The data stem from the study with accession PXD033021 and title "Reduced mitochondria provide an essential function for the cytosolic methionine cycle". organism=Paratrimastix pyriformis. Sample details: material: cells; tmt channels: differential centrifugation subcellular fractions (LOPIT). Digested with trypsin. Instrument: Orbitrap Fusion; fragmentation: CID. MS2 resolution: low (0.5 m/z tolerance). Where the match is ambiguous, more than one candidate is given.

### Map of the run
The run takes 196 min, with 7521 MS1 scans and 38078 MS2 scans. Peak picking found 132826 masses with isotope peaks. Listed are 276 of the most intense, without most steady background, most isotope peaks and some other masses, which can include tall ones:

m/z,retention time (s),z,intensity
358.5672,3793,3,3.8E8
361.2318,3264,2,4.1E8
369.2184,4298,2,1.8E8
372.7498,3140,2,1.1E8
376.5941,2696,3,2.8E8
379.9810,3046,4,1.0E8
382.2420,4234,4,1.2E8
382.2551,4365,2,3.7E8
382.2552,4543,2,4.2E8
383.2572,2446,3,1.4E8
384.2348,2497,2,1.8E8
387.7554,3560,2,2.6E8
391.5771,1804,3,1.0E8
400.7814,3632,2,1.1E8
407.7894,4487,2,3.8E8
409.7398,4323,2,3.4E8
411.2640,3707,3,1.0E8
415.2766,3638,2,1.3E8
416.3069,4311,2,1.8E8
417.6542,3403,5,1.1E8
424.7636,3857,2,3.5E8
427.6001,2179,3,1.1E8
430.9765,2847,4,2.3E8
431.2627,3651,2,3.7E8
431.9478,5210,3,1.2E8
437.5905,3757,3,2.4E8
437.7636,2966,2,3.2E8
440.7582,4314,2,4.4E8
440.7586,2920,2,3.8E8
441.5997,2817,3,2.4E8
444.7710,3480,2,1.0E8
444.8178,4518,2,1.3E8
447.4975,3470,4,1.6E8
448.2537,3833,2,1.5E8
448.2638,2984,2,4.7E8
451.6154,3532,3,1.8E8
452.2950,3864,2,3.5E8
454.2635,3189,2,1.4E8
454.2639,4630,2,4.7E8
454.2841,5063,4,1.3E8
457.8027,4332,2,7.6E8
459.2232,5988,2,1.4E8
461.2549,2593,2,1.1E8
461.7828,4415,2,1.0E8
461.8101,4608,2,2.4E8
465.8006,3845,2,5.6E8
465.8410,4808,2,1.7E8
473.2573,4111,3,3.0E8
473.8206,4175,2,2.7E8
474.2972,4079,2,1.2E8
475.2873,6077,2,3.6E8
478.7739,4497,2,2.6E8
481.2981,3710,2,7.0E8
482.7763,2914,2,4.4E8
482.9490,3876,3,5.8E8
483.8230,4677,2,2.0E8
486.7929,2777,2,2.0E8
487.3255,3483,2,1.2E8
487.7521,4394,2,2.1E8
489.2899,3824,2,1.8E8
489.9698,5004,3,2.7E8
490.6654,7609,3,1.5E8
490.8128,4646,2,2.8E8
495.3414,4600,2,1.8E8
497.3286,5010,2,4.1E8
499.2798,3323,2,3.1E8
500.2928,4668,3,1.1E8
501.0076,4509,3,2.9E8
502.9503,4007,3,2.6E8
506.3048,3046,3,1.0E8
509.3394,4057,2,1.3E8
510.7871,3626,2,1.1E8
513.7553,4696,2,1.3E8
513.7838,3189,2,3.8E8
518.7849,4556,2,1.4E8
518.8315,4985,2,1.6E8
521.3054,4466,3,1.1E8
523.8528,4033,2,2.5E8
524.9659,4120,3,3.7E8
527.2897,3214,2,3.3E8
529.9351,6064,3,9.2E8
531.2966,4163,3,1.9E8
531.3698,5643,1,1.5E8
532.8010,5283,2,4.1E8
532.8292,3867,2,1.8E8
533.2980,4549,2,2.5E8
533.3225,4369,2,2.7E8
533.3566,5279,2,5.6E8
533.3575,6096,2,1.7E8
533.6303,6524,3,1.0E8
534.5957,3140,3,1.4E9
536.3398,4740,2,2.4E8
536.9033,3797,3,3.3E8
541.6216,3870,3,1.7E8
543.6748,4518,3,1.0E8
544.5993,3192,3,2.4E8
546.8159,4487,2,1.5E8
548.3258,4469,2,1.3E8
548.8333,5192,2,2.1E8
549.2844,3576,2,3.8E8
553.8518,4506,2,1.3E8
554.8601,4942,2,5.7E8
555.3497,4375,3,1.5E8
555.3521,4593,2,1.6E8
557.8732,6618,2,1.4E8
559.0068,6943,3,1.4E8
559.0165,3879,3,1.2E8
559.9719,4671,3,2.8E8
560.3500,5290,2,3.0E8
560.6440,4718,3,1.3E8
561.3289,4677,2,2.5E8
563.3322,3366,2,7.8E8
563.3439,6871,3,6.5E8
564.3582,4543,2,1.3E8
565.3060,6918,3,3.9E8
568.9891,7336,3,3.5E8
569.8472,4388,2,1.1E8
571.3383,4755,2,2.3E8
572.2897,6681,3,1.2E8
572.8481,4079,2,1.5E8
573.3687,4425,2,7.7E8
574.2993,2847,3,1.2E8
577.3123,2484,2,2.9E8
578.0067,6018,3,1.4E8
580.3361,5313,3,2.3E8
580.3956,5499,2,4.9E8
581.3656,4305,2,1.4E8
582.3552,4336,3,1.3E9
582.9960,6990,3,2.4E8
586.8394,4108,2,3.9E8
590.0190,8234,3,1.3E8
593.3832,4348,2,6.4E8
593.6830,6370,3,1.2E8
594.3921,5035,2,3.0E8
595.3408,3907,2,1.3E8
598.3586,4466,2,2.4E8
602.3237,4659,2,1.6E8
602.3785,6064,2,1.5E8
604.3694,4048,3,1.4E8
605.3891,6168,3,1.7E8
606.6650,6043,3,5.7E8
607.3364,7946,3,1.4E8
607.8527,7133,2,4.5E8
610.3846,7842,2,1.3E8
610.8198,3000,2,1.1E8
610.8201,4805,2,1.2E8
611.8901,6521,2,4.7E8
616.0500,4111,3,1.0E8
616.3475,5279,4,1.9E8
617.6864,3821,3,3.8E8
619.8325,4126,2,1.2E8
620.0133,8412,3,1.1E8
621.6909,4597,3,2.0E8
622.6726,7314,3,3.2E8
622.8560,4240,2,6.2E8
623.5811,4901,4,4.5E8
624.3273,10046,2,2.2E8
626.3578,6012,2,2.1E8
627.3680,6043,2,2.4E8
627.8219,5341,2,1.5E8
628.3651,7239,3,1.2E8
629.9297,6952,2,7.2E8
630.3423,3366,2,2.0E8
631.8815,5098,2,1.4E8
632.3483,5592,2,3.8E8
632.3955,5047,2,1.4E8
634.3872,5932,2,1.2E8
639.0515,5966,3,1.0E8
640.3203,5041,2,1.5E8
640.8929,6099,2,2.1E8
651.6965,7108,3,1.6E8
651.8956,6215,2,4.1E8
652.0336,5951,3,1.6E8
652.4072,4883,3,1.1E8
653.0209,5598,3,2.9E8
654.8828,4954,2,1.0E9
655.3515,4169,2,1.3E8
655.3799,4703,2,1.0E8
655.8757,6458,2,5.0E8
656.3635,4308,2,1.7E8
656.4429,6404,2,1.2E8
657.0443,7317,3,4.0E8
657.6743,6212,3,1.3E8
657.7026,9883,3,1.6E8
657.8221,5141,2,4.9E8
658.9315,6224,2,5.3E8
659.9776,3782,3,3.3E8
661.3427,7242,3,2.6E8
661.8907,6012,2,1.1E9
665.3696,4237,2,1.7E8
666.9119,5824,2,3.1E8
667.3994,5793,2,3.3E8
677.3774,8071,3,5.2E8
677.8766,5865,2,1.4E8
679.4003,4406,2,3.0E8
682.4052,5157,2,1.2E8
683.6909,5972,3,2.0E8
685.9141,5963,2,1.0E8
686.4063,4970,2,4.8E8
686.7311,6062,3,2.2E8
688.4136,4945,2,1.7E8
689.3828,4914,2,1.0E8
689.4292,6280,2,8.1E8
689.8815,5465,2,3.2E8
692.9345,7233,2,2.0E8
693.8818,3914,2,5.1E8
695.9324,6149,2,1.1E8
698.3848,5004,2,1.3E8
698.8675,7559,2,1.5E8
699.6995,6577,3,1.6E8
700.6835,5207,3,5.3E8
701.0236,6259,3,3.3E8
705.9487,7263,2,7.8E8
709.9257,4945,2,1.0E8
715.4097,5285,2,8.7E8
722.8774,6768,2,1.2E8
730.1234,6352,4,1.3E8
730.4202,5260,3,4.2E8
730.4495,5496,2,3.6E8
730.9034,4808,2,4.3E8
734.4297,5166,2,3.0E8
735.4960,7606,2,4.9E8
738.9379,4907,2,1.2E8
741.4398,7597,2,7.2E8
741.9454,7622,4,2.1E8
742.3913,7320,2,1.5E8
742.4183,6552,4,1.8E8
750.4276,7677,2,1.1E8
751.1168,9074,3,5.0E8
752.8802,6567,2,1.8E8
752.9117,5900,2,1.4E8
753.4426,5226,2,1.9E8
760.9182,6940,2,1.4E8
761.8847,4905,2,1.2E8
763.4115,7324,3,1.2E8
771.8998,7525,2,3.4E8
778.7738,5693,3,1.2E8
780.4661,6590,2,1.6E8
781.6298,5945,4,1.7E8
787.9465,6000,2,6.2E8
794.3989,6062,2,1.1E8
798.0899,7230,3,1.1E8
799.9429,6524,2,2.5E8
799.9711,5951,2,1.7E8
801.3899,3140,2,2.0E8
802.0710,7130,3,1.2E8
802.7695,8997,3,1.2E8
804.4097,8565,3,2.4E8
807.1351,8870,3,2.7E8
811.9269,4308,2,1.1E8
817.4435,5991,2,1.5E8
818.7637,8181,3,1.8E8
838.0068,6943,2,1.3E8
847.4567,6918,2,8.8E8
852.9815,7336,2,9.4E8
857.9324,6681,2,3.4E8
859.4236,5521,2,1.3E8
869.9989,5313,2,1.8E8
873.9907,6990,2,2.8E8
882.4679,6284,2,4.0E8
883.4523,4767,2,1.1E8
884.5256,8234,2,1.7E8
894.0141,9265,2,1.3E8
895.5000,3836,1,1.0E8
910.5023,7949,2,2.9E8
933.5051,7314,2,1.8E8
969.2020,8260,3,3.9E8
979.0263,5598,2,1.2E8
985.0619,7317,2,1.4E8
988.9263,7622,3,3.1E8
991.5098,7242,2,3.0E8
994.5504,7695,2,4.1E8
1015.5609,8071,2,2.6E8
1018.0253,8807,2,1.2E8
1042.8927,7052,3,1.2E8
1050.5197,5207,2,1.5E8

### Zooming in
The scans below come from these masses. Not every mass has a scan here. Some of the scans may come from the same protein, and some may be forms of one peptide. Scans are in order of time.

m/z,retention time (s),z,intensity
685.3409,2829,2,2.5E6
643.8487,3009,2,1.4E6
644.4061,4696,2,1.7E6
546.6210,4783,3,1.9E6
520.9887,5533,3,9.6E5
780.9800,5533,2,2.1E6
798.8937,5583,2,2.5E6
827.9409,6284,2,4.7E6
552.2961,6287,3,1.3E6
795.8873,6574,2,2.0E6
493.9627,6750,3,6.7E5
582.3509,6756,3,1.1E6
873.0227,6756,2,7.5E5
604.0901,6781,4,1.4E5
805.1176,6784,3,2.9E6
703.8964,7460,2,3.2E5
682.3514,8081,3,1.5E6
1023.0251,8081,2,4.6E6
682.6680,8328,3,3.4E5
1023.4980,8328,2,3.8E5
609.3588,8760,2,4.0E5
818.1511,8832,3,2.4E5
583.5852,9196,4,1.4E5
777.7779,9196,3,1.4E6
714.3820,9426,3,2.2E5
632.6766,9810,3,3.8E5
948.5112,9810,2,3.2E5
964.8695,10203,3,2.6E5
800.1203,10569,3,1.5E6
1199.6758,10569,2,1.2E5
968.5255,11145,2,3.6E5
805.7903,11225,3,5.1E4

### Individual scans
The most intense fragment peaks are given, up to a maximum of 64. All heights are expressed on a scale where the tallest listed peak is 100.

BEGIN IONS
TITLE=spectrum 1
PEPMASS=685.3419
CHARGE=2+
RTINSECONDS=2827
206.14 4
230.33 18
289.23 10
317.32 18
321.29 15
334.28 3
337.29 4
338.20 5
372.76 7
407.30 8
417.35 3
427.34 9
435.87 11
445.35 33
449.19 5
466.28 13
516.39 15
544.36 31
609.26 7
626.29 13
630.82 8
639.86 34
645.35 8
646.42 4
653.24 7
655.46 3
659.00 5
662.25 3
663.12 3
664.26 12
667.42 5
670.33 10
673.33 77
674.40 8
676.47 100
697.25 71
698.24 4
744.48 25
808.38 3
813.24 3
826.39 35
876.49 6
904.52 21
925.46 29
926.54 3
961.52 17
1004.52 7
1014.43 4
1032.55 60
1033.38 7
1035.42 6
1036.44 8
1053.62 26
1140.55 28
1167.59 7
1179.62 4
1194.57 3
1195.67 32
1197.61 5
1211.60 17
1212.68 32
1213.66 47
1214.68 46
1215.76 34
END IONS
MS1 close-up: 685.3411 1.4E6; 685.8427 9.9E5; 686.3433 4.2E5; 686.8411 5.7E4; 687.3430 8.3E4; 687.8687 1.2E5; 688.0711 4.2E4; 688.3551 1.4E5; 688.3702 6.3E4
Marked peaks:
a1 289.23
b1 317.32
y2-NH3 321.29
y2 338.20
a2 417.35
b2-H2O 427.34
b2 445.35
y4-NH3 449.19
y4 466.28
a3 516.39
b3 544.36
y5-NH3 609.26
y5 626.29
a4 645.35
b4-H2O 655.46
b4 673.33
b4 iso1 674.40
precursor-H2O++ 676.47
y6 697.25
y6 iso1 698.24
b5 744.48
y7-H2O 808.38
y7 826.39
a6 876.49
b6 904.52
y8 925.46
y8 iso1 926.54
b7 961.52
a8 1004.52
b8 1032.55
b8 iso1 1033.38
y9-H2O 1035.42
y9-NH3 1036.44
y9 1053.62
a9 1167.59
b9 1195.67
Plausible peptides:
1. [+229.1629]-SQVEAC[+57.0215]GAYR	near certain, 99%
Protein: ALG-2 interacting protein X (PAPYR_5852, A0ABQ8UGS3)

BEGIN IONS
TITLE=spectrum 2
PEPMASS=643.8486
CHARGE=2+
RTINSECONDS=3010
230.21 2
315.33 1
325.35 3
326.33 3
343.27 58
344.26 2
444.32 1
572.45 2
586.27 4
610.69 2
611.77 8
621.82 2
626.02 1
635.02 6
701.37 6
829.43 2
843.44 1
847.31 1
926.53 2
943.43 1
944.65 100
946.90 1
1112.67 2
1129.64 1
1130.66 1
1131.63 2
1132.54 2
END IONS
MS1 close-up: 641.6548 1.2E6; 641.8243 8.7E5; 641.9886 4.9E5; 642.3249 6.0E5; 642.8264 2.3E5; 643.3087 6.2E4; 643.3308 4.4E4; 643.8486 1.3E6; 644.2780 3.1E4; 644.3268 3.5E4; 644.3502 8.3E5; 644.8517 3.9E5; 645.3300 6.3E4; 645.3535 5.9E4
Marked peaks:
y3-H2O 325.35
y3 or b1 343.27
y5 586.27
precursor-H2O++ 635.02
b4 701.37
b5 829.43
y8 or b6 944.65
b8 1112.67
Plausible peptides:
1. [+229.1629]-LTQEQDPAR	near certain, 99%
Protein: ALG-2 interacting protein X (PAPYR_5852, A0ABQ8UGS3)

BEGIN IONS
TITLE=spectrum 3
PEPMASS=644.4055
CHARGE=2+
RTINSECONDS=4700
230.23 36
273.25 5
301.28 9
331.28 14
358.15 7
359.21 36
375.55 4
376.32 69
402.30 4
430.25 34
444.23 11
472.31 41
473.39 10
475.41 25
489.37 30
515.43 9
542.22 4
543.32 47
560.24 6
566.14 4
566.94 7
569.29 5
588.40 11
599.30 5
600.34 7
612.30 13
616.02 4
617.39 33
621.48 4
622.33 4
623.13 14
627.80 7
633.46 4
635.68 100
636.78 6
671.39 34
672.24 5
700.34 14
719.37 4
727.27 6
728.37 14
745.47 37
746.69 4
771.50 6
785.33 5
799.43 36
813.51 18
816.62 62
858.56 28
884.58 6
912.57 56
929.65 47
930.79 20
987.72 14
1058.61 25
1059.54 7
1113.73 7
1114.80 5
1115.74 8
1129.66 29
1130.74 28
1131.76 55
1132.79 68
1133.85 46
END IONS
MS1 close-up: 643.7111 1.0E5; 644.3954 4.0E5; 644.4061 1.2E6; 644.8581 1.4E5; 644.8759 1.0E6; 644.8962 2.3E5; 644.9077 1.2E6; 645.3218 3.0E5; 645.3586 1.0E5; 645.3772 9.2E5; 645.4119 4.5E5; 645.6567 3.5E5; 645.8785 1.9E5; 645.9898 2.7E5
Marked peaks:
a1 331.28
b1 359.21
y1 376.32
a2 402.30
b2 430.25
y2-NH3 472.31
y2-NH3 iso1 473.39
y2 489.37
a3 515.43
b3 543.32
y3-NH3 600.34
y3 617.39
precursor-H2O++ 635.68
b4 671.39
b4 iso1 672.24
y4-NH3 728.37
y4 745.47
a5 771.50
b5 799.43
y5 858.56
a6 884.58
b6 912.57
y6 929.65
y6 iso1 930.79
Plausible peptides:
1. [+229.1629]-EALQQLK[+229.1629]	near certain, 99%
Protein: ALG-2 interacting protein X (PAPYR_5852, A0ABQ8UGS3)

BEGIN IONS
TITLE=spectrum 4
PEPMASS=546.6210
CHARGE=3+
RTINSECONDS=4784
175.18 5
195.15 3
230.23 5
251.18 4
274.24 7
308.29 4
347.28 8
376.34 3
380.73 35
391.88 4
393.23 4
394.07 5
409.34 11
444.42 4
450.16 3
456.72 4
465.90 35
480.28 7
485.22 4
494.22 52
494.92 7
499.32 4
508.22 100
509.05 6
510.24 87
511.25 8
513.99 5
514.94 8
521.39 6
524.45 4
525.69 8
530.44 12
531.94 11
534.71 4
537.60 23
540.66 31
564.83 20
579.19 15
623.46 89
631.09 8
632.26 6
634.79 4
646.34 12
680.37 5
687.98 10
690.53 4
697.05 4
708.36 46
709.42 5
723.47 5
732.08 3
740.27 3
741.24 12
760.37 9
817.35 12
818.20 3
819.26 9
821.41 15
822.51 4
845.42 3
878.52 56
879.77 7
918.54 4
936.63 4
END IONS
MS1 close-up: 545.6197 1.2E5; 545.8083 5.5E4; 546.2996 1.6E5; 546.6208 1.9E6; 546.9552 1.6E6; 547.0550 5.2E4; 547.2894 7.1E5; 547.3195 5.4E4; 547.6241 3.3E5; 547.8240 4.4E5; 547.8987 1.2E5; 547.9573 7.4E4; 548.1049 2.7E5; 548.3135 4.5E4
Marked peaks:
y1 175.18
y3 347.28
y6++ 380.73
b1 393.23
y7++ 409.34
b2 450.16
y8++ 465.90
b7++ 508.22
y4 510.24
y4 iso1 511.25
y9++ 530.44
precursor-H2O+++ 540.66
b8++ 564.83
b3 579.19
y11++ or y5 623.46
b9++ 646.34
a4 680.37
b10-H2O++ 687.98
b4 708.36
b4 iso1 709.42
y6 760.37
y7 817.35
y7 iso1 818.20
b5 821.41
b5 iso1 822.51
b6 878.52
Plausible peptides:
1. [+229.1629]-YGEELGHLYTAR	near certain, 99%
Protein: ALG-2 interacting protein X (PAPYR_5852, A0ABQ8UGS3)

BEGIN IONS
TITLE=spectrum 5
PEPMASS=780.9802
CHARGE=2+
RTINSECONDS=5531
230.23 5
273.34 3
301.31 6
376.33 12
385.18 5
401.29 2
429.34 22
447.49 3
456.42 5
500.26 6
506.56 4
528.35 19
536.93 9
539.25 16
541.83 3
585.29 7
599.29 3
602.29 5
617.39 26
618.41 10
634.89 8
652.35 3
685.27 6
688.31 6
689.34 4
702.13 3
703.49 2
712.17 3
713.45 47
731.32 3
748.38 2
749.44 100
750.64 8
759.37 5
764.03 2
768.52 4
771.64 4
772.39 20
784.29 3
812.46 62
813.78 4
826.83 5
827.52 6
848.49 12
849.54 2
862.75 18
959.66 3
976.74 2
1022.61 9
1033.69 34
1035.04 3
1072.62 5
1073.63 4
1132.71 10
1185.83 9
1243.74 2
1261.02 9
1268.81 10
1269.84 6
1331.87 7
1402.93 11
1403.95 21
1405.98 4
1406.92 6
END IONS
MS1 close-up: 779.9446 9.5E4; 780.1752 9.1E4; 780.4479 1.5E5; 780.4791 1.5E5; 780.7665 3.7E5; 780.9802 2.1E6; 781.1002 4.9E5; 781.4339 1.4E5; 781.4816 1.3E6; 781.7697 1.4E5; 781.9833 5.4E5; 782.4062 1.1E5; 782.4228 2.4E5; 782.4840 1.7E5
Marked peaks:
a1 273.34
b1 301.31
y1 376.33
a2 401.29
b2 429.34
a3 500.26
b3 528.35
y2 539.25
b4 585.29
y3 652.35
b5 713.45
y4 749.44
y4 iso1 750.64
b6 812.46
y5 848.49
y5 iso1 849.54
y6-NH3 959.66
y6 976.74
b8 1022.61
y7 1033.69
y8 1132.71
b9 1185.83
y9-NH3 1243.74
y9 1261.02
Plausible peptides:
1. [+229.1629]-AQVGQVPLYK[+229.1629]	near certain, 99%
Protein: Uncharacterized protein (PAPYR_3203, A0ABQ8UN09)

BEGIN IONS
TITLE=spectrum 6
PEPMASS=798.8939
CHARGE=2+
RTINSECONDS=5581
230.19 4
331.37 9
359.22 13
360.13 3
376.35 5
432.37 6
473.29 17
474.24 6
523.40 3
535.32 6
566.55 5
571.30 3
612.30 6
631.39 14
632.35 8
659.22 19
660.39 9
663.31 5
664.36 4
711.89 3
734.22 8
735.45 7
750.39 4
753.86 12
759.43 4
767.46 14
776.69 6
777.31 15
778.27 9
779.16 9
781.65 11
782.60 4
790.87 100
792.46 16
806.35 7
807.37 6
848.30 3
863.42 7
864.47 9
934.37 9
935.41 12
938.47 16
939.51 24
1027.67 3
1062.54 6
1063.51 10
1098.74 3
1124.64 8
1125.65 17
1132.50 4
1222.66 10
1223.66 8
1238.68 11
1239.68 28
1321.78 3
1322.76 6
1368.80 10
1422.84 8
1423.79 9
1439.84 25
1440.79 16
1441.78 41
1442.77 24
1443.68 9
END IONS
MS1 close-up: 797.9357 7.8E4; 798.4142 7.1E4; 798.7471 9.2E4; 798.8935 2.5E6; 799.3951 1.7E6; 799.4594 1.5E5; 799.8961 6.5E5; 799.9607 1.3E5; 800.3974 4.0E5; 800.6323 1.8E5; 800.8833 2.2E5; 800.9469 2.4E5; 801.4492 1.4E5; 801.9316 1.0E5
Marked peaks:
a1 331.37
b1 359.22
b1 iso1 360.13
b2 473.29
b2 iso1 474.24
y4 535.32
a3 631.39
b3 659.22
b3 iso1 660.39
y5 663.31
y6 734.22
precursor-NH3++ 790.87
b4 806.35
b5 863.42
b6 934.37
y8 938.47
b7 1062.54
y9 1124.64
b8 1222.66
b8 iso1 1223.66
y10 1238.68
b9 1321.78
b10 1422.84
Plausible peptides:
1. [+229.1629]-ENWFGAQC[+57.0215]VTR	near certain, 99%
Protein: a variant or close relative of Uncharacterized protein (PAPYR_12262, A0ABQ8U5T9)

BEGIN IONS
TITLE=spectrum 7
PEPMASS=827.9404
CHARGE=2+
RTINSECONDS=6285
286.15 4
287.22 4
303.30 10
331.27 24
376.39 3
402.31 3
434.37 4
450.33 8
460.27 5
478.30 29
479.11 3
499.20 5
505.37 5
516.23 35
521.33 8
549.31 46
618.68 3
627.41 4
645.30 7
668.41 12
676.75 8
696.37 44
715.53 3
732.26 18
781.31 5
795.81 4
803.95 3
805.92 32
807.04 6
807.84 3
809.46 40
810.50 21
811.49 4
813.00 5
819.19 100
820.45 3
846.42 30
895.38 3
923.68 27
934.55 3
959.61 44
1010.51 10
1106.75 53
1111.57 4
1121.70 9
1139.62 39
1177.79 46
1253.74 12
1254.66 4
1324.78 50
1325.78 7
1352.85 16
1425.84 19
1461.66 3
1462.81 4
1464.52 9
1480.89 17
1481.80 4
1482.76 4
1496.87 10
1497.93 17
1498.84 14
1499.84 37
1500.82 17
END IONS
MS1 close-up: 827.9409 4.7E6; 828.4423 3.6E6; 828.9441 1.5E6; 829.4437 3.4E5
Marked peaks:
y2-NH3 286.15
y2 or a1 303.30
b1 331.27
y3 402.31
a2 450.33
b2-H2O 460.27
b2 478.30
b2 iso1 479.11
y4-NH3 499.20
y4 516.23
a3 521.33
b3 549.31
y5-H2O 627.41
y5 645.30
a4 668.41
b4 696.37
y6 732.26
b5 809.46
b5 iso1 810.50
precursor-H2O++ 819.19
y7 846.42
b6 923.68
y8 959.61
b7 1010.51
y9 1106.75
a8 1111.57
b8-H2O 1121.70
b8 1139.62
y10 1177.79
b9 1253.74
b9 iso1 1254.66
y11 1324.78
y11 iso1 1325.78
b10 1352.85
b11-H2O 1462.81
b11 1480.89
b11 iso1 1481.80
Plausible peptides:
1. [+229.1629]-TFAFLNSENVQR	near certain, 99%
Protein: Tryptophanyl-tRNA synthetase (PAPYR_6245, A0ABQ8UFU8)

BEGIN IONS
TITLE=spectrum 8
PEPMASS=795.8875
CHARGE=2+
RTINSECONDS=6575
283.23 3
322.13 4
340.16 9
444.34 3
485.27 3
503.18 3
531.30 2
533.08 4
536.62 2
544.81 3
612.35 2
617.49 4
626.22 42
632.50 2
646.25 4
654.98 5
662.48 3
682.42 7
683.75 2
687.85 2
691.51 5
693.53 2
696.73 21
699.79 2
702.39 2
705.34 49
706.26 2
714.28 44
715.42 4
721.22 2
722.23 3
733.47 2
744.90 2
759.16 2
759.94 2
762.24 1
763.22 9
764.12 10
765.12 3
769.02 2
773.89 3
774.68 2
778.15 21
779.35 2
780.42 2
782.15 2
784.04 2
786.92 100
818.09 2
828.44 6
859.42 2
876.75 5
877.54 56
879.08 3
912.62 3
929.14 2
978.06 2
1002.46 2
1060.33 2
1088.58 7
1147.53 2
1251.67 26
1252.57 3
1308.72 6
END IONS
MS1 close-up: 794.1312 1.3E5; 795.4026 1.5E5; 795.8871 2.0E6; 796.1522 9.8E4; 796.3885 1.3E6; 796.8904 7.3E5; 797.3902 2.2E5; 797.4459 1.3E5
Marked peaks: none made
Plausible peptides: not identified

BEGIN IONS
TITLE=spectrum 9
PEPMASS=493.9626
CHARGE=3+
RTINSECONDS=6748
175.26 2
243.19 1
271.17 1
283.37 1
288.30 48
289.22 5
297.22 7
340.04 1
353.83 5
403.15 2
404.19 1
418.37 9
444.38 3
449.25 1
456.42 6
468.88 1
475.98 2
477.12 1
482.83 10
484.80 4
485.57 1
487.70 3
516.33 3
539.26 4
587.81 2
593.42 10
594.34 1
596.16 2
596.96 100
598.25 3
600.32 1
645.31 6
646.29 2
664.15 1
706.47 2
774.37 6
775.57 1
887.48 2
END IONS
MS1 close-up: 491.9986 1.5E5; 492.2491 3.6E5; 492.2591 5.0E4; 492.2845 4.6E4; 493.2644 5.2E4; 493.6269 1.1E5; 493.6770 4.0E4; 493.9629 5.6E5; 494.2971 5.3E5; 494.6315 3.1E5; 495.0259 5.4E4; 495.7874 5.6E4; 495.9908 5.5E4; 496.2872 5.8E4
Marked peaks:
y2 288.30
b3++ 297.22
b4++ 353.83
b5++ 418.37
y7++ 444.38
b2 456.42
b6++ 482.83
y4 516.33
b7++ 539.26
b8-H2O++ 587.81
b3 593.42
b3 iso1 594.34
b8++ 596.96
y5 645.31
y5 iso1 646.29
y6 774.37
y6 iso1 775.57
y7 887.48
Plausible peptides:
1. [+229.1629]-LLHLEELDLR	near certain, 99%
Protein: F-box/LRR-repeat protein 15-like leucin rich repeat domain-containing protein (PAPYR_4177, A0ABQ8UP24)

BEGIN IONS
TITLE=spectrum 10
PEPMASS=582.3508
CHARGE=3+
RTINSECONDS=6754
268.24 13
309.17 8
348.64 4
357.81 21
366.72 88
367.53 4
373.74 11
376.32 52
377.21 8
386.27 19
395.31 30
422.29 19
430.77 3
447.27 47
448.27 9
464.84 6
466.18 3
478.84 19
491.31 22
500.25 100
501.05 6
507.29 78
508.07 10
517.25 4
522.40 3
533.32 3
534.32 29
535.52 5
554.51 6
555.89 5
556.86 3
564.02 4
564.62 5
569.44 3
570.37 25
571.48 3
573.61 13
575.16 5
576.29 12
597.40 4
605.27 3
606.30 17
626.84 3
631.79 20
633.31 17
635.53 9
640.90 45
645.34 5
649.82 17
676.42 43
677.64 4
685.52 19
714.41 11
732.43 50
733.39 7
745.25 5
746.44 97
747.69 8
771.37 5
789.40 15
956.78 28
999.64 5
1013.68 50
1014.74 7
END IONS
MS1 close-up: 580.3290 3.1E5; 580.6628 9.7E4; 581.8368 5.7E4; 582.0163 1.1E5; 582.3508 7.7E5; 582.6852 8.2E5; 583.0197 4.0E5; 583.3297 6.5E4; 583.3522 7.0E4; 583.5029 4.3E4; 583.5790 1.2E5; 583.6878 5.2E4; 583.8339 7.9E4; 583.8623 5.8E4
Marked peaks:
y5++ 366.72
b5++ 373.74
y1 376.32
y1 iso1 377.21
y6-H2O++ 386.27
y6++ 395.31
b6++ 422.29
y2 447.27
b7++ 478.84
y8-H2O++ 491.31
y8++ 500.25
b8++ 507.29
y3 534.32
b9++ 555.89
precursor-H2O+++ 576.29
b10-H2O++ 597.40
b10++ 606.30
b4 633.31
b11++ or y11++ 649.82
b12-H2O++ 676.42
b12++ 685.52
y5 732.43
y5 iso1 733.39
b5 746.44
y6 789.40
y8 999.64
b8 1013.68
b8 iso1 1014.74
Plausible peptides:
1. [+229.1629]-AFGQLPLGPTSAK[+229.1629]	near certain, 99%
Protein: Uncharacterized protein (PAPYR_12262, A0ABQ8U5T9)

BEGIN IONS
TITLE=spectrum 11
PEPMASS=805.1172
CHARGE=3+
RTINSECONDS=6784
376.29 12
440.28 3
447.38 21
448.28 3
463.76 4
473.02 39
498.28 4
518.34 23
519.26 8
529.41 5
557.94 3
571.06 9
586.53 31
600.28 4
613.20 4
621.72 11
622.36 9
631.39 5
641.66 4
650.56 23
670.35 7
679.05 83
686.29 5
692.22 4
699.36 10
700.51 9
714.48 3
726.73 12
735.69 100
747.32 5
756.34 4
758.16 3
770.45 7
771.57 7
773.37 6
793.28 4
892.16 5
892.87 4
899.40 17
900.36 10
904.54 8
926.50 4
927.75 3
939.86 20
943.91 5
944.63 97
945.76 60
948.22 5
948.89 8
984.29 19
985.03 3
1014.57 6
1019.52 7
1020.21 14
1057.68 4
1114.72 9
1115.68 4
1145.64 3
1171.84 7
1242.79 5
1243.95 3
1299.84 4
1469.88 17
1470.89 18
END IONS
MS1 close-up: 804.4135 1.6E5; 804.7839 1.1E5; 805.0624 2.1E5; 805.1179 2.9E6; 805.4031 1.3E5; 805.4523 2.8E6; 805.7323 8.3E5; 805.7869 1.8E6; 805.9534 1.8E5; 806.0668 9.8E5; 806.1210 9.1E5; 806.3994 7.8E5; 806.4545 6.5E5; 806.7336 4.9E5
Marked peaks:
y1 376.29
y2 447.38
y2 iso1 448.28
y7++ 473.02
y3 518.34
y3 iso1 519.26
y8++ 529.41
y10++ 586.53
b3 600.28
y11++ or b10++ 621.72
y4 631.39
y12++ or b11++ 650.56
b12++ 679.05
b4 699.36
b13-H2O++ 726.73
b13++ 735.69
y14++ 758.16
b5 770.45
b16++ 892.16
y7 944.63
y7 iso1 945.76
b18++ 984.29
y8 1057.68
y9 1114.72
y9 iso1 1115.68
b13 1469.88
b13 iso1 1470.89
Plausible peptides:
1. [+229.1629]-QLEVAESQGAGGLPDTLAAK[+229.1629]	near certain, 98%
Protein: ALG-2 interacting protein X (PAPYR_5852, A0ABQ8UGS3)

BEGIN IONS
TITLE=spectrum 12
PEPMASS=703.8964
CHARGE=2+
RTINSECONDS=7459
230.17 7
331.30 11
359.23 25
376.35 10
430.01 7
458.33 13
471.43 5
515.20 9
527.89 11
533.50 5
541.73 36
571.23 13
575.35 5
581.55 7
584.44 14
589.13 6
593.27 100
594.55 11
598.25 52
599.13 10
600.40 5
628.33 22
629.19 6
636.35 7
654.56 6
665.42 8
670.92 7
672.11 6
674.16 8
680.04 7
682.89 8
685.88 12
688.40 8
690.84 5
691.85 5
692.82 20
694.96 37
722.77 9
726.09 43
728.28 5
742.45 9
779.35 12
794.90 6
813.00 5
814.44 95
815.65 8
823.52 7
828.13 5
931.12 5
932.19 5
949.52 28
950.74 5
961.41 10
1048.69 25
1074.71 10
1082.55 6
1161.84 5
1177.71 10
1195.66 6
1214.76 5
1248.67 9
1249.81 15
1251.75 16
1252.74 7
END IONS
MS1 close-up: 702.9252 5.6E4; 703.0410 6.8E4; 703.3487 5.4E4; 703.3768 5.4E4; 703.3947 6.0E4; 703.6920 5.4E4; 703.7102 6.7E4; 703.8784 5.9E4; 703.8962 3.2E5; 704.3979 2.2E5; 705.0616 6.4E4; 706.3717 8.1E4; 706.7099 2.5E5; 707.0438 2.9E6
Marked peaks:
a1 331.30
b1 359.23
b2 458.33
b3 515.20
y5-H2O 575.35
y5 593.27
a4 600.40
b4 628.33
b4 iso1 629.19
precursor-H2O++ 694.96
y7 779.35
b6 814.44
y9 949.52
b7 961.41
y10 1048.69
b8 1074.71
b10-H2O 1214.76
Plausible peptides:
1. [+229.1629]-EVGLADFLSAR	near certain, 99%
Protein: Tryptophanyl-tRNA synthetase (PAPYR_6245, A0ABQ8UFU8)

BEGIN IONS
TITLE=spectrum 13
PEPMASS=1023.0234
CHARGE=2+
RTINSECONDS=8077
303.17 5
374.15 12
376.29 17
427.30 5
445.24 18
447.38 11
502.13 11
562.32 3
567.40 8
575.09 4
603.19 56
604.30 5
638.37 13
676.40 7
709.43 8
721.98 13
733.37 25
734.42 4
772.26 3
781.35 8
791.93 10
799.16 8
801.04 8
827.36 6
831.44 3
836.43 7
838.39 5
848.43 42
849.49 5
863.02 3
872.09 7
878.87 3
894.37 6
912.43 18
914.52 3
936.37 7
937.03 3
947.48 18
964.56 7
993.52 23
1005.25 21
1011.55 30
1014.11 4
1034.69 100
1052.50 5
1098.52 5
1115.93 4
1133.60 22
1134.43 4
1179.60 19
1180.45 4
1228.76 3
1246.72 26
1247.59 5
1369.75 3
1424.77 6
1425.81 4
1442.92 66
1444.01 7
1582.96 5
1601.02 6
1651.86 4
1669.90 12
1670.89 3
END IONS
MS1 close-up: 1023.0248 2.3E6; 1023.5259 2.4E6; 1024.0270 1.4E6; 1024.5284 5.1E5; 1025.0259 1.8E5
Marked peaks:
b2 303.17
b3 374.15
y1 376.29
b4-H2O 427.30
b4 445.24
y2 447.38
b5 502.13
y3 562.32
y9++ 567.40
b6 603.19
b6 iso1 604.30
y4 676.40
y12++ 721.98
y5 733.37
y5 iso1 734.42
b8-H2O 781.35
y14-H2O++ 791.93
y14++ 801.04
y6-NH3 831.44
y15++ 836.43
y6 848.43
y6 iso1 849.49
y16-H2O++ 863.02
y16++ 872.09
b9-H2O 894.37
b9 912.43
y7 947.48
b10-H2O 993.52
b10 1011.55
precursor-H2O++ 1014.11
y8 1034.69
b11 1098.52
y9 1133.60
y9 iso1 1134.43
b12-H2O 1179.60
b12-H2O iso1 1180.45
y10-H2O 1228.76
y10 1246.72
y10 iso1 1247.59
b14 1369.75
y12-H2O 1424.77
y12 1442.92
y12 iso1 1444.01
y14-H2O 1582.96
y14 1601.02
b17-H2O 1651.86
b17 1669.90
b17 iso1 1670.89
Plausible peptides:
1. [+42.0106]-MEAAGTPVLVSVDGNDAK[+229.1629]	near certain, 99%
Protein: Uncharacterized protein (PAPYR_12262, A0ABQ8U5T9)

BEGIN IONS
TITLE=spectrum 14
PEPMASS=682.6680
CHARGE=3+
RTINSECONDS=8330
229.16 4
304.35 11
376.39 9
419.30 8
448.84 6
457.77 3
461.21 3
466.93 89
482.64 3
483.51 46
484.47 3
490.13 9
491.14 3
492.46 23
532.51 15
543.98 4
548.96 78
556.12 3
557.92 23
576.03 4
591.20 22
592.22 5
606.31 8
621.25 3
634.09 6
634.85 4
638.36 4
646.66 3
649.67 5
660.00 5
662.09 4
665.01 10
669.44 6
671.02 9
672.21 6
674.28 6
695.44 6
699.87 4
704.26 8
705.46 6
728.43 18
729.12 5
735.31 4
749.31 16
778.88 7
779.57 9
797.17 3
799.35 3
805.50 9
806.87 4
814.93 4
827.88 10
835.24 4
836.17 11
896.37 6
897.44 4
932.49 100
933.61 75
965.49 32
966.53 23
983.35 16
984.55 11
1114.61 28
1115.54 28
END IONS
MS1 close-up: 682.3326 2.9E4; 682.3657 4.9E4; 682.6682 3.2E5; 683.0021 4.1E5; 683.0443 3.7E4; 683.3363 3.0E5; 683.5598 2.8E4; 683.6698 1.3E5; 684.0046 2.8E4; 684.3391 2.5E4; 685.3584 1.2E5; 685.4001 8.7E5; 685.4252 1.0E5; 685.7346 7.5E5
Marked peaks:
y3 419.30
y8++ 466.93
y4 490.13
y4 iso1 491.14
b7++ 492.46
y9++ 532.51
b8-H2O++ 548.96
b8++ 557.92
y5 591.20
y5 iso1 592.22
b9++ 606.31
b3 621.25
y6 704.26
b11++ 728.43
b5 749.31
b12++ 778.88
b13-H2O++ 805.50
y7 835.24
b6 896.37
b6 iso1 897.44
y8 932.49
y8 iso1 933.61
b7-H2O 965.49
b7-H2O iso1 966.53
b7 983.35
b7 iso1 984.55
b8 1114.61
Plausible peptides:
1. [+229.1629]-LYDGAFSMPMITADER	near certain, 99%
Protein: Uncharacterized protein (PAPYR_5160, A0ABQ8UQA3)

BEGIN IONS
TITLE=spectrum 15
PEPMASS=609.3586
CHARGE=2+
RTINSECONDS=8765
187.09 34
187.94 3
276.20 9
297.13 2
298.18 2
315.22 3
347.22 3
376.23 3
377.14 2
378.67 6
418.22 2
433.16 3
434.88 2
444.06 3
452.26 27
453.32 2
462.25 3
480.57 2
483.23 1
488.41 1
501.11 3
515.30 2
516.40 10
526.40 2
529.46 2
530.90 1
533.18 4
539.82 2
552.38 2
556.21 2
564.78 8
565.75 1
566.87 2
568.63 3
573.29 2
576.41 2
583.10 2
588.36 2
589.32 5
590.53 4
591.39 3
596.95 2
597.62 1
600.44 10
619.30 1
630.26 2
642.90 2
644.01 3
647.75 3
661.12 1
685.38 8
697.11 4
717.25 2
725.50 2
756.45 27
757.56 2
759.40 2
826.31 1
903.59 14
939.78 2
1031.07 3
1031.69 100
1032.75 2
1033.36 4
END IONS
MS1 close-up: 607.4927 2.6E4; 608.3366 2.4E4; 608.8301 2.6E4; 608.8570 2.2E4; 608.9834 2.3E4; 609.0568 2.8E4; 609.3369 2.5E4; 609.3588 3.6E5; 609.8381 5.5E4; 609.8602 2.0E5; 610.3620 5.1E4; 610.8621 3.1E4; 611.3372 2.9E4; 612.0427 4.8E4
Marked peaks:
y2 187.09
y3-H2O 297.13
y3 315.22
y4 462.25
b3 501.11
y5 533.18
precursor-H2O++ 600.44
b5 685.38
b6 756.45
b6 iso1 757.56
b7 903.59
b8 1031.69
b8 iso1 1032.75
Plausible peptides:
1. [+229.1629]-ASLLAAFQPA	near certain, 99%
Protein: Oxidoreductase (PAPYR_3348, A0ABQ8URJ6)

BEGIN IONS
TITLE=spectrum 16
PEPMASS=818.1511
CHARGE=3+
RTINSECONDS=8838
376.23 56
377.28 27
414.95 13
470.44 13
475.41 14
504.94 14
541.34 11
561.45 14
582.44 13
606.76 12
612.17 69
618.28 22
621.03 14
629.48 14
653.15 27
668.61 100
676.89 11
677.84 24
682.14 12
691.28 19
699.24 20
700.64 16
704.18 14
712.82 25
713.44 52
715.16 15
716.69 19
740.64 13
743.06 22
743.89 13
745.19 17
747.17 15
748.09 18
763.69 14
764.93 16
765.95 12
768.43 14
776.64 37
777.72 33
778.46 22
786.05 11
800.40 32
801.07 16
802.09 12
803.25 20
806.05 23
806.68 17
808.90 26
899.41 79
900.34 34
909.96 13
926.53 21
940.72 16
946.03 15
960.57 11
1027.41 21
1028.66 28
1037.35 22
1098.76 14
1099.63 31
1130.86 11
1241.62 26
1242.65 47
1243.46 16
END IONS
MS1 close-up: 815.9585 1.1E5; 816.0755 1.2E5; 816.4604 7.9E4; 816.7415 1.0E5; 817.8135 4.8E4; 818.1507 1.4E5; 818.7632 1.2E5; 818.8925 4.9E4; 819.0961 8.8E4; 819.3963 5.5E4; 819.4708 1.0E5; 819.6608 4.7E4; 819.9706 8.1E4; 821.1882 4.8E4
Marked peaks:
b3 541.34
b4 or b10-H2O++ 612.17
y5 618.28
b10++ 621.03
b11-H2O++ 668.61
b12++ 712.82
y13++ 713.44
b13++ 776.64
y8 899.41
y8 iso1 900.34
b17++ 946.03
y9 1027.41
Plausible peptides:
1. [+229.1629]-LVVAQQASITLAQPALGTVWR picked at isotope +1	near certain, 99%
Protein: Oxidoreductase (PAPYR_3348, A0ABQ8URJ6)

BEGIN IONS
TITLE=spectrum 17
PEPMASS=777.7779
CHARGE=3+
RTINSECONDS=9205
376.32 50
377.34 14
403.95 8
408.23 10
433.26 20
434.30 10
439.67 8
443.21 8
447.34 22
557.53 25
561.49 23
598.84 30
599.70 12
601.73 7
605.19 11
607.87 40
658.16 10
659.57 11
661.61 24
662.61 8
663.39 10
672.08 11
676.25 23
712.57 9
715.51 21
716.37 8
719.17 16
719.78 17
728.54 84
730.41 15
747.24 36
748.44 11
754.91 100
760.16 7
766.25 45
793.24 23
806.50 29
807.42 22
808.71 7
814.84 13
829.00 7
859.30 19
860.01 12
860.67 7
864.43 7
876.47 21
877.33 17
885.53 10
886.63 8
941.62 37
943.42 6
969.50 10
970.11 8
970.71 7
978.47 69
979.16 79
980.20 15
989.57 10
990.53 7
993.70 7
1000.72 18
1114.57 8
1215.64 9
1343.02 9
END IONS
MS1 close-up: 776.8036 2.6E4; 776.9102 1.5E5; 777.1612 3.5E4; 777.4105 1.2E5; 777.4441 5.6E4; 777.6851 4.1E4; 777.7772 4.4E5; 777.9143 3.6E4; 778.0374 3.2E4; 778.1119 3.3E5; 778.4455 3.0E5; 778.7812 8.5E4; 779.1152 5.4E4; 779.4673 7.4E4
Marked peaks:
y1 376.32
y1 iso1 377.34
y2 447.34
b9++ 557.53
y3 561.49
b10-H2O++ 598.84
b10++ 607.87
b11++ 672.08
y4 676.25
b5 715.51
b5 iso1 716.37
b12++ 728.54
y5-NH3 730.41
y5 747.24
y5 iso1 748.44
b13++ 793.24
y6 876.47
b7 885.53
b17++ 978.47
y7 989.57
y7 iso1 990.53
b8 1000.72
Plausible peptides:
1. [+229.1629]-LSTAIVADLTQLEADNAK[+229.1629]	near certain, 99%
Protein: ALG-2 interacting protein X (PAPYR_5852, A0ABQ8UGS3)

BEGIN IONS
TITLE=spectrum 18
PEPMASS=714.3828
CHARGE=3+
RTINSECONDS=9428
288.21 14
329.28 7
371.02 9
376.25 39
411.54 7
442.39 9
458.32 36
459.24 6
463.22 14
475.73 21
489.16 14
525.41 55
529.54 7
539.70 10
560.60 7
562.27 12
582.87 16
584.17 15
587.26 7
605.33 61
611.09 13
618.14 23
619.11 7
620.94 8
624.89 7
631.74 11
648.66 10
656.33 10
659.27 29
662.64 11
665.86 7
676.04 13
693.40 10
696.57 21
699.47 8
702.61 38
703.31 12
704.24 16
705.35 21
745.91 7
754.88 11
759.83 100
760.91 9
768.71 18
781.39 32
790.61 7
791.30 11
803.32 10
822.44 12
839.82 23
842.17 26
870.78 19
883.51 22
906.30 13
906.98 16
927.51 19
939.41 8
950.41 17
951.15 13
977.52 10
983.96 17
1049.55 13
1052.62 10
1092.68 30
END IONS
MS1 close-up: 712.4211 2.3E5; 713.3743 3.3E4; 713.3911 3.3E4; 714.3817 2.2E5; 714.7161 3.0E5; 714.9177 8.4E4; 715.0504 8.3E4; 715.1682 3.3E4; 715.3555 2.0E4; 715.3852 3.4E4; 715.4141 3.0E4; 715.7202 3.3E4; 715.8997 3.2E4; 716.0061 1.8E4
Marked peaks:
y2 288.21
b1 329.28
b2 442.39
y4 458.32
y4 iso1 459.24
y9++ 489.16
b7++ 525.41
b8++ 582.87
y5 605.33
b4 659.27
b10++ 676.04
y6 704.24
b12-H2O++ 759.83
y7 791.30
b5 822.44
y16++ 906.98
b15++ 927.51
b6 950.41
y9 977.52
b16++ 983.96
b7 1049.55
y10 1092.68
Plausible peptides:
1. [+229.1629]-VIGC[+57.0215]YQVDADSVFGLLR	near certain, 99%
Protein: F-box/LRR-repeat protein 15-like leucin rich repeat domain-containing protein (PAPYR_4177, A0ABQ8UP24)

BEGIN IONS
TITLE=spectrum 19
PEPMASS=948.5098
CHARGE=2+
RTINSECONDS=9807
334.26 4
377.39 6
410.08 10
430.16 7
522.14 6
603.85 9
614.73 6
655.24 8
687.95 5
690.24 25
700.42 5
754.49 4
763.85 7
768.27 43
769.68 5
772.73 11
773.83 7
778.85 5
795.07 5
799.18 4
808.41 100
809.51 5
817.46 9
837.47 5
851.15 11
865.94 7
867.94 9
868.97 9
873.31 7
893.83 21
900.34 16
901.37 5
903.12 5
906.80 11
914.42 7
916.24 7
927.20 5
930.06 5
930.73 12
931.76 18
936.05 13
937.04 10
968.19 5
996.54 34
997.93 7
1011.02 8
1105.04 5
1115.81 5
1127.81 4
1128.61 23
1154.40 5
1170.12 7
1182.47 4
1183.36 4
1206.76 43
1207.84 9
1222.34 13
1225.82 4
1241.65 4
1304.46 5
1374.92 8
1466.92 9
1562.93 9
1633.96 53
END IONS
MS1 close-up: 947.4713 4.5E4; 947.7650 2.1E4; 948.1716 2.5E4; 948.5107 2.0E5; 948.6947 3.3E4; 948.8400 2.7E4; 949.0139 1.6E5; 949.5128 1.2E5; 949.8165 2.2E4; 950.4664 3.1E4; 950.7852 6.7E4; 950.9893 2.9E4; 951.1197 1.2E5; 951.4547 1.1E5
Marked peaks:
y3 334.26
b2 430.16
y5 522.14
b4 655.24
y7 690.24
b5 768.27
a6 837.47
y9 900.34
y9 iso1 901.37
b7 996.54
y11 1128.61
b9 1206.76
b9 iso1 1207.84
y12 1241.65
b11 1374.92
y14 1466.92
b13 1562.93
b14 1633.96
Plausible peptides:
1. [+229.1629]-AEPQLPMPLPASTAPF	near certain, 99%
Protein: ARM repeat superfamily protein (PAPYR_868, A0ABQ8UY07)

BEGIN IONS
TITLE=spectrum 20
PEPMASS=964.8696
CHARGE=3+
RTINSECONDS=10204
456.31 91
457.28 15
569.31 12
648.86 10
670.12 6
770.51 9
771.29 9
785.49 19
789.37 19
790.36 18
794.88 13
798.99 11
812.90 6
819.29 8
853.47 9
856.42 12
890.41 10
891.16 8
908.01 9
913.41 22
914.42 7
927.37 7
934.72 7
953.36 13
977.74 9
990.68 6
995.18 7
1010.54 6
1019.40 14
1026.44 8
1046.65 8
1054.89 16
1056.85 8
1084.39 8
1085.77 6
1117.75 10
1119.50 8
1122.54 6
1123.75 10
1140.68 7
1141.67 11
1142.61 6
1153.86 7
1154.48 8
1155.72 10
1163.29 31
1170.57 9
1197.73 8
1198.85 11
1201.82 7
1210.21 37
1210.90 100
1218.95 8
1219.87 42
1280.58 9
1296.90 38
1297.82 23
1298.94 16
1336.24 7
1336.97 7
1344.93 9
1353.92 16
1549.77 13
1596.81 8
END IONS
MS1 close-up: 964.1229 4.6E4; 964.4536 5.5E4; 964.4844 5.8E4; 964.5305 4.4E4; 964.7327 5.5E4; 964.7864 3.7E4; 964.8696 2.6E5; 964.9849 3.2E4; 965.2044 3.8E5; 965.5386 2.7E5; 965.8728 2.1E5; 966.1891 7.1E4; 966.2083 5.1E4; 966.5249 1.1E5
Marked peaks:
y4 456.31
y4 iso1 457.28
y5 569.31
y15++ 770.51
y7 785.49
b5 789.37
y16++ 798.99
b14++ 819.29
y8 856.42
b6 890.41
y9 913.41
y9 iso1 914.42
b17++ 990.68
b18++ 1019.40
y10 1026.44
b19++ 1054.89
b8-H2O 1122.54
b8 1140.68
y11 1155.72
b9 1197.73
b22-H2O++ 1210.21
b22++ 1218.95
b10 1296.90
b10 iso1 1297.82
b13 1549.77
y16 1596.81
Plausible peptides:
1. [+229.1629]-ISFLVTSYGVGPVSTELGADTLPLAR	near certain, 99%
Protein: Uncharacterized protein (PAPYR_12262, A0ABQ8U5T9)

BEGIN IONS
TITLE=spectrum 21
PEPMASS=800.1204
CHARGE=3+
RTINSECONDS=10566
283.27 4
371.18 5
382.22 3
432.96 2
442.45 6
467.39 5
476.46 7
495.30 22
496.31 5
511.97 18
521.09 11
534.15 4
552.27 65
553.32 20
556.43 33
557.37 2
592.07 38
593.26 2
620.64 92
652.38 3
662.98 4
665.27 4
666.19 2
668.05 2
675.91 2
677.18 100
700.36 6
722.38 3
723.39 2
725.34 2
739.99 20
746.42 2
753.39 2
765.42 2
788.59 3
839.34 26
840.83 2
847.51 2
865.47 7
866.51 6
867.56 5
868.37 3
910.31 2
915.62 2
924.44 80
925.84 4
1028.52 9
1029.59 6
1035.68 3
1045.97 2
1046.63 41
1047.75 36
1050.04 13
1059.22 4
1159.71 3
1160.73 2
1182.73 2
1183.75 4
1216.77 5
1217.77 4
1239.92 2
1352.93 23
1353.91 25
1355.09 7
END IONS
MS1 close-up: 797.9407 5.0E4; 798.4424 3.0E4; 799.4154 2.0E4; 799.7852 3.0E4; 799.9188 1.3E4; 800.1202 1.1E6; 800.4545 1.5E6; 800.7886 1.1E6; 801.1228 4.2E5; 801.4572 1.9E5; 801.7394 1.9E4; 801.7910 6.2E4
Marked peaks:
y2 283.27
b2 442.45
b8++ 521.09
y5 552.27
y5 iso1 553.32
b9++ 556.43
b10++ 592.07
b11++ 620.64
b4 652.38
y6 665.27
y6 iso1 666.19
b12++ 677.18
y7 722.38
b15++ 839.34
b17++ 924.44
y10-H2O 1028.52
y10 1046.63
b20-H2O++ 1050.04
y11 1159.71
y11 iso1 1160.73
b10 1182.73
y12 1216.77
y12 iso1 1217.77
b11 1239.92
b12 1352.93
Plausible peptides:
1. [+229.1629]-VIPLTESAAAGIPNIGIPTATY	very likely, 90%
Protein: Tryptophanyl-tRNA synthetase (PAPYR_6245, A0ABQ8UFU8)

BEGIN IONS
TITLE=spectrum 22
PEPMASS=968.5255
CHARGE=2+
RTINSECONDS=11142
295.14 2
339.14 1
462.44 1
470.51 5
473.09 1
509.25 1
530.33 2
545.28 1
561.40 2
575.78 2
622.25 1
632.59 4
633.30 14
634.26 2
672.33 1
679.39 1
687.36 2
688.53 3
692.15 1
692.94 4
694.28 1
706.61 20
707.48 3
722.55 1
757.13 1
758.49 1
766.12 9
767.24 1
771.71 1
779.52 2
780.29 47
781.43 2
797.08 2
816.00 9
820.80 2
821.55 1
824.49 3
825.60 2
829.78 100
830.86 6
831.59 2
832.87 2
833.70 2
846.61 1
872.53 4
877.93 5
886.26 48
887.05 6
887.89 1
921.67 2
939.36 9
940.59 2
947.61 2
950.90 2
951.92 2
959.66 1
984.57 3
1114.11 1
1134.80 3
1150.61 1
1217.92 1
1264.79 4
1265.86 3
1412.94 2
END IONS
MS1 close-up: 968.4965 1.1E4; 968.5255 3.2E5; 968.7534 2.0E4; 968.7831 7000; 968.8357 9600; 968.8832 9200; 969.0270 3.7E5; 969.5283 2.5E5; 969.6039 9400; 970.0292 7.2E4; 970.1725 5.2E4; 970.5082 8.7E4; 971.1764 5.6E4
Marked peaks: none made
Plausible peptides: no confident match

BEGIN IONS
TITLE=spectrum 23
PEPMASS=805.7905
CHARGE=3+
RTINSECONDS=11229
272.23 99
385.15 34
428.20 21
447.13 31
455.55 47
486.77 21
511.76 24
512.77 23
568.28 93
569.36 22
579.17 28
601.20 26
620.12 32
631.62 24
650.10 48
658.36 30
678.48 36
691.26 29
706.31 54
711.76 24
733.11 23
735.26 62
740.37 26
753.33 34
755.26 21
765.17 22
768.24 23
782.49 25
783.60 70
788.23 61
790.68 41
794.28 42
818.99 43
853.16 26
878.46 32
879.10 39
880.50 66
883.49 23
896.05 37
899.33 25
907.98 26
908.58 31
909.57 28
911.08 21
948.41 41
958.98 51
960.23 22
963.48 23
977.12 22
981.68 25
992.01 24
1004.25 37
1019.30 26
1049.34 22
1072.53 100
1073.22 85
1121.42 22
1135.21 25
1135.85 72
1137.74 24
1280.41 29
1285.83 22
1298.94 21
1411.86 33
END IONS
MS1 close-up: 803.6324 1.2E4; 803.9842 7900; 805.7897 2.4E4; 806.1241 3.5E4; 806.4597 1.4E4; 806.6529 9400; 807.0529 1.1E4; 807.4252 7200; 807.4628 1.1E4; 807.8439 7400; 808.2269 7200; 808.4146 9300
Marked peaks:
y2 447.13
y4 631.62
b11++ or y12++ 650.10
b13++ 735.26
y17++ 907.98
b17++ 948.41
Plausible peptides:
1. [+229.1629]-QLEVAESQGAGGLPDTLAAK[+229.1629] picked at isotope +2	long shot, 25%
2. [+229.1629]-C[+57.0215]TAERLGIPLEARPPRPPR	long shot, 5%
3. another sequence or form	likely, 70%
Protein: ALG-2 interacting protein X (PAPYR_5852, A0ABQ8UGS3), if the peptide is right

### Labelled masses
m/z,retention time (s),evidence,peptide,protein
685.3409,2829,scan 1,[+229.1629]-SQVEAC[+57.0215]GAYR,ALG-2 interacting protein X (A0ABQ8UGS3)
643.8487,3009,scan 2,[+229.1629]-LTQEQDPAR,ALG-2 interacting protein X (A0ABQ8UGS3)
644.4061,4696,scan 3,[+229.1629]-EALQQLK[+229.1629],ALG-2 interacting protein X (A0ABQ8UGS3)
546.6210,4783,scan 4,[+229.1629]-YGEELGHLYTAR,ALG-2 interacting protein X (A0ABQ8UGS3)
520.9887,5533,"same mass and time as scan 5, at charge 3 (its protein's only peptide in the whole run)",[+229.1629]-AQVGQVPLYK[+229.1629],Uncharacterized protein (A0ABQ8UN09) (rests on one peptide)
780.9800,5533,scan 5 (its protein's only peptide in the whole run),[+229.1629]-AQVGQVPLYK[+229.1629],Uncharacterized protein (A0ABQ8UN09) (rests on one peptide)
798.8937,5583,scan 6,[+229.1629]-ENWFGAQC[+57.0215]VTR,a variant or close relative of Uncharacterized protein (A0ABQ8U5T9)
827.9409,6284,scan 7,[+229.1629]-TFAFLNSENVQR,Tryptophanyl-tRNA synthetase (A0ABQ8UFU8)
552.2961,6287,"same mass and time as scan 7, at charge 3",[+229.1629]-TFAFLNSENVQR,Tryptophanyl-tRNA synthetase (A0ABQ8UFU8)
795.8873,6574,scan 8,unlabelled,-
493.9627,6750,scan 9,[+229.1629]-LLHLEELDLR,F-box/LRR-repeat protein 15-like leucin rich repeat domain-containing protein (A0ABQ8UP24)
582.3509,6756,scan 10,[+229.1629]-AFGQLPLGPTSAK[+229.1629],Uncharacterized protein (A0ABQ8U5T9)
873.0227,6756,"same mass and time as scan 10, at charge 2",[+229.1629]-AFGQLPLGPTSAK[+229.1629],Uncharacterized protein (A0ABQ8U5T9)
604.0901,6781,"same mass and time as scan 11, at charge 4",[+229.1629]-QLEVAESQGAGGLPDTLAAK[+229.1629],ALG-2 interacting protein X (A0ABQ8UGS3)
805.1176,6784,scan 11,[+229.1629]-QLEVAESQGAGGLPDTLAAK[+229.1629],ALG-2 interacting protein X (A0ABQ8UGS3)
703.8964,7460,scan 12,[+229.1629]-EVGLADFLSAR,Tryptophanyl-tRNA synthetase (A0ABQ8UFU8)
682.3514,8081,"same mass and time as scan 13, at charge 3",[+42.0106]-MEAAGTPVLVSVDGNDAK[+229.1629],Uncharacterized protein (A0ABQ8U5T9)
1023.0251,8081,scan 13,[+42.0106]-MEAAGTPVLVSVDGNDAK[+229.1629],Uncharacterized protein (A0ABQ8U5T9)
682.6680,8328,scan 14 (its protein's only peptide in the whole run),[+229.1629]-LYDGAFSMPMITADER,Uncharacterized protein (A0ABQ8UQA3) (rests on one peptide)
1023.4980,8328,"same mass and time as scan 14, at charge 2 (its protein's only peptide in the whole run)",[+229.1629]-LYDGAFSMPMITADER,Uncharacterized protein (A0ABQ8UQA3) (rests on one peptide)
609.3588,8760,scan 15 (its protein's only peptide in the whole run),[+229.1629]-ASLLAAFQPA,Oxidoreductase (A0ABQ8URJ6) (rests on one peptide)
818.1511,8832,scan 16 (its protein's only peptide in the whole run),[+229.1629]-LVVAQQASITLAQPALGTVWR picked at isotope +1,Oxidoreductase (A0ABQ8URJ6) (rests on one peptide)
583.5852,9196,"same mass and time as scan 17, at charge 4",[+229.1629]-LSTAIVADLTQLEADNAK[+229.1629],ALG-2 interacting protein X (A0ABQ8UGS3)
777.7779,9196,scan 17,[+229.1629]-LSTAIVADLTQLEADNAK[+229.1629],ALG-2 interacting protein X (A0ABQ8UGS3)
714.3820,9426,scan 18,[+229.1629]-VIGC[+57.0215]YQVDADSVFGLLR,F-box/LRR-repeat protein 15-like leucin rich repeat domain-containing protein (A0ABQ8UP24)
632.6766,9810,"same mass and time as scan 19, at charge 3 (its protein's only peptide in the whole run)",[+229.1629]-AEPQLPMPLPASTAPF,ARM repeat superfamily protein (A0ABQ8UY07) (rests on one peptide)
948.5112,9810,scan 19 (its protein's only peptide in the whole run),[+229.1629]-AEPQLPMPLPASTAPF,ARM repeat superfamily protein (A0ABQ8UY07) (rests on one peptide)
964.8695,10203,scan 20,[+229.1629]-ISFLVTSYGVGPVSTELGADTLPLAR,Uncharacterized protein (A0ABQ8U5T9)
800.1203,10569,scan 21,[+229.1629]-VIPLTESAAAGIPNIGIPTATY,Tryptophanyl-tRNA synthetase (A0ABQ8UFU8)
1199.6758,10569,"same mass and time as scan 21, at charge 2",[+229.1629]-VIPLTESAAAGIPNIGIPTATY,Tryptophanyl-tRNA synthetase (A0ABQ8UFU8)
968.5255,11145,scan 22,unlabelled,-
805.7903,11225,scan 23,[+229.1629]-QLEVAESQGAGGLPDTLAAK[+229.1629] picked at isotope +2 (only a guess),"ALG-2 interacting protein X (A0ABQ8UGS3), if the peptide is right"

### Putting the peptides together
- Scans 1, 2, 3, 4, 11 and 17: 6 peptides of ALG-2 interacting protein X (PAPYR_5852, A0ABQ8UGS3). These scans cover residues 263-274, 298-315, 393-422, 514-522 and 546-552 of its 816 residues. Scan 23 may belong here too.
- Scans 6, 10, 13 and 20: 4 peptides of Uncharacterized protein (PAPYR_12262, A0ABQ8U5T9) or of its close relatives.
- Scans 7, 12 and 21: 3 peptides of Tryptophanyl-tRNA synthetase (PAPYR_6245, A0ABQ8UFU8). These scans cover residues 19-29, 110-121 and 132-153 of its 364 residues.
- Scans 9 and 18: 2 peptides of F-box/LRR-repeat protein 15-like leucin rich repeat domain-containing protein (PAPYR_4177, A0ABQ8UP24). These scans cover residues 218-227 and 279-295 of its 349 residues.
- Scans 15 and 16: 2 peptides of Oxidoreductase (PAPYR_3348, A0ABQ8URJ6). These scans cover residues 166-186 and 622-631 of its 1042 residues.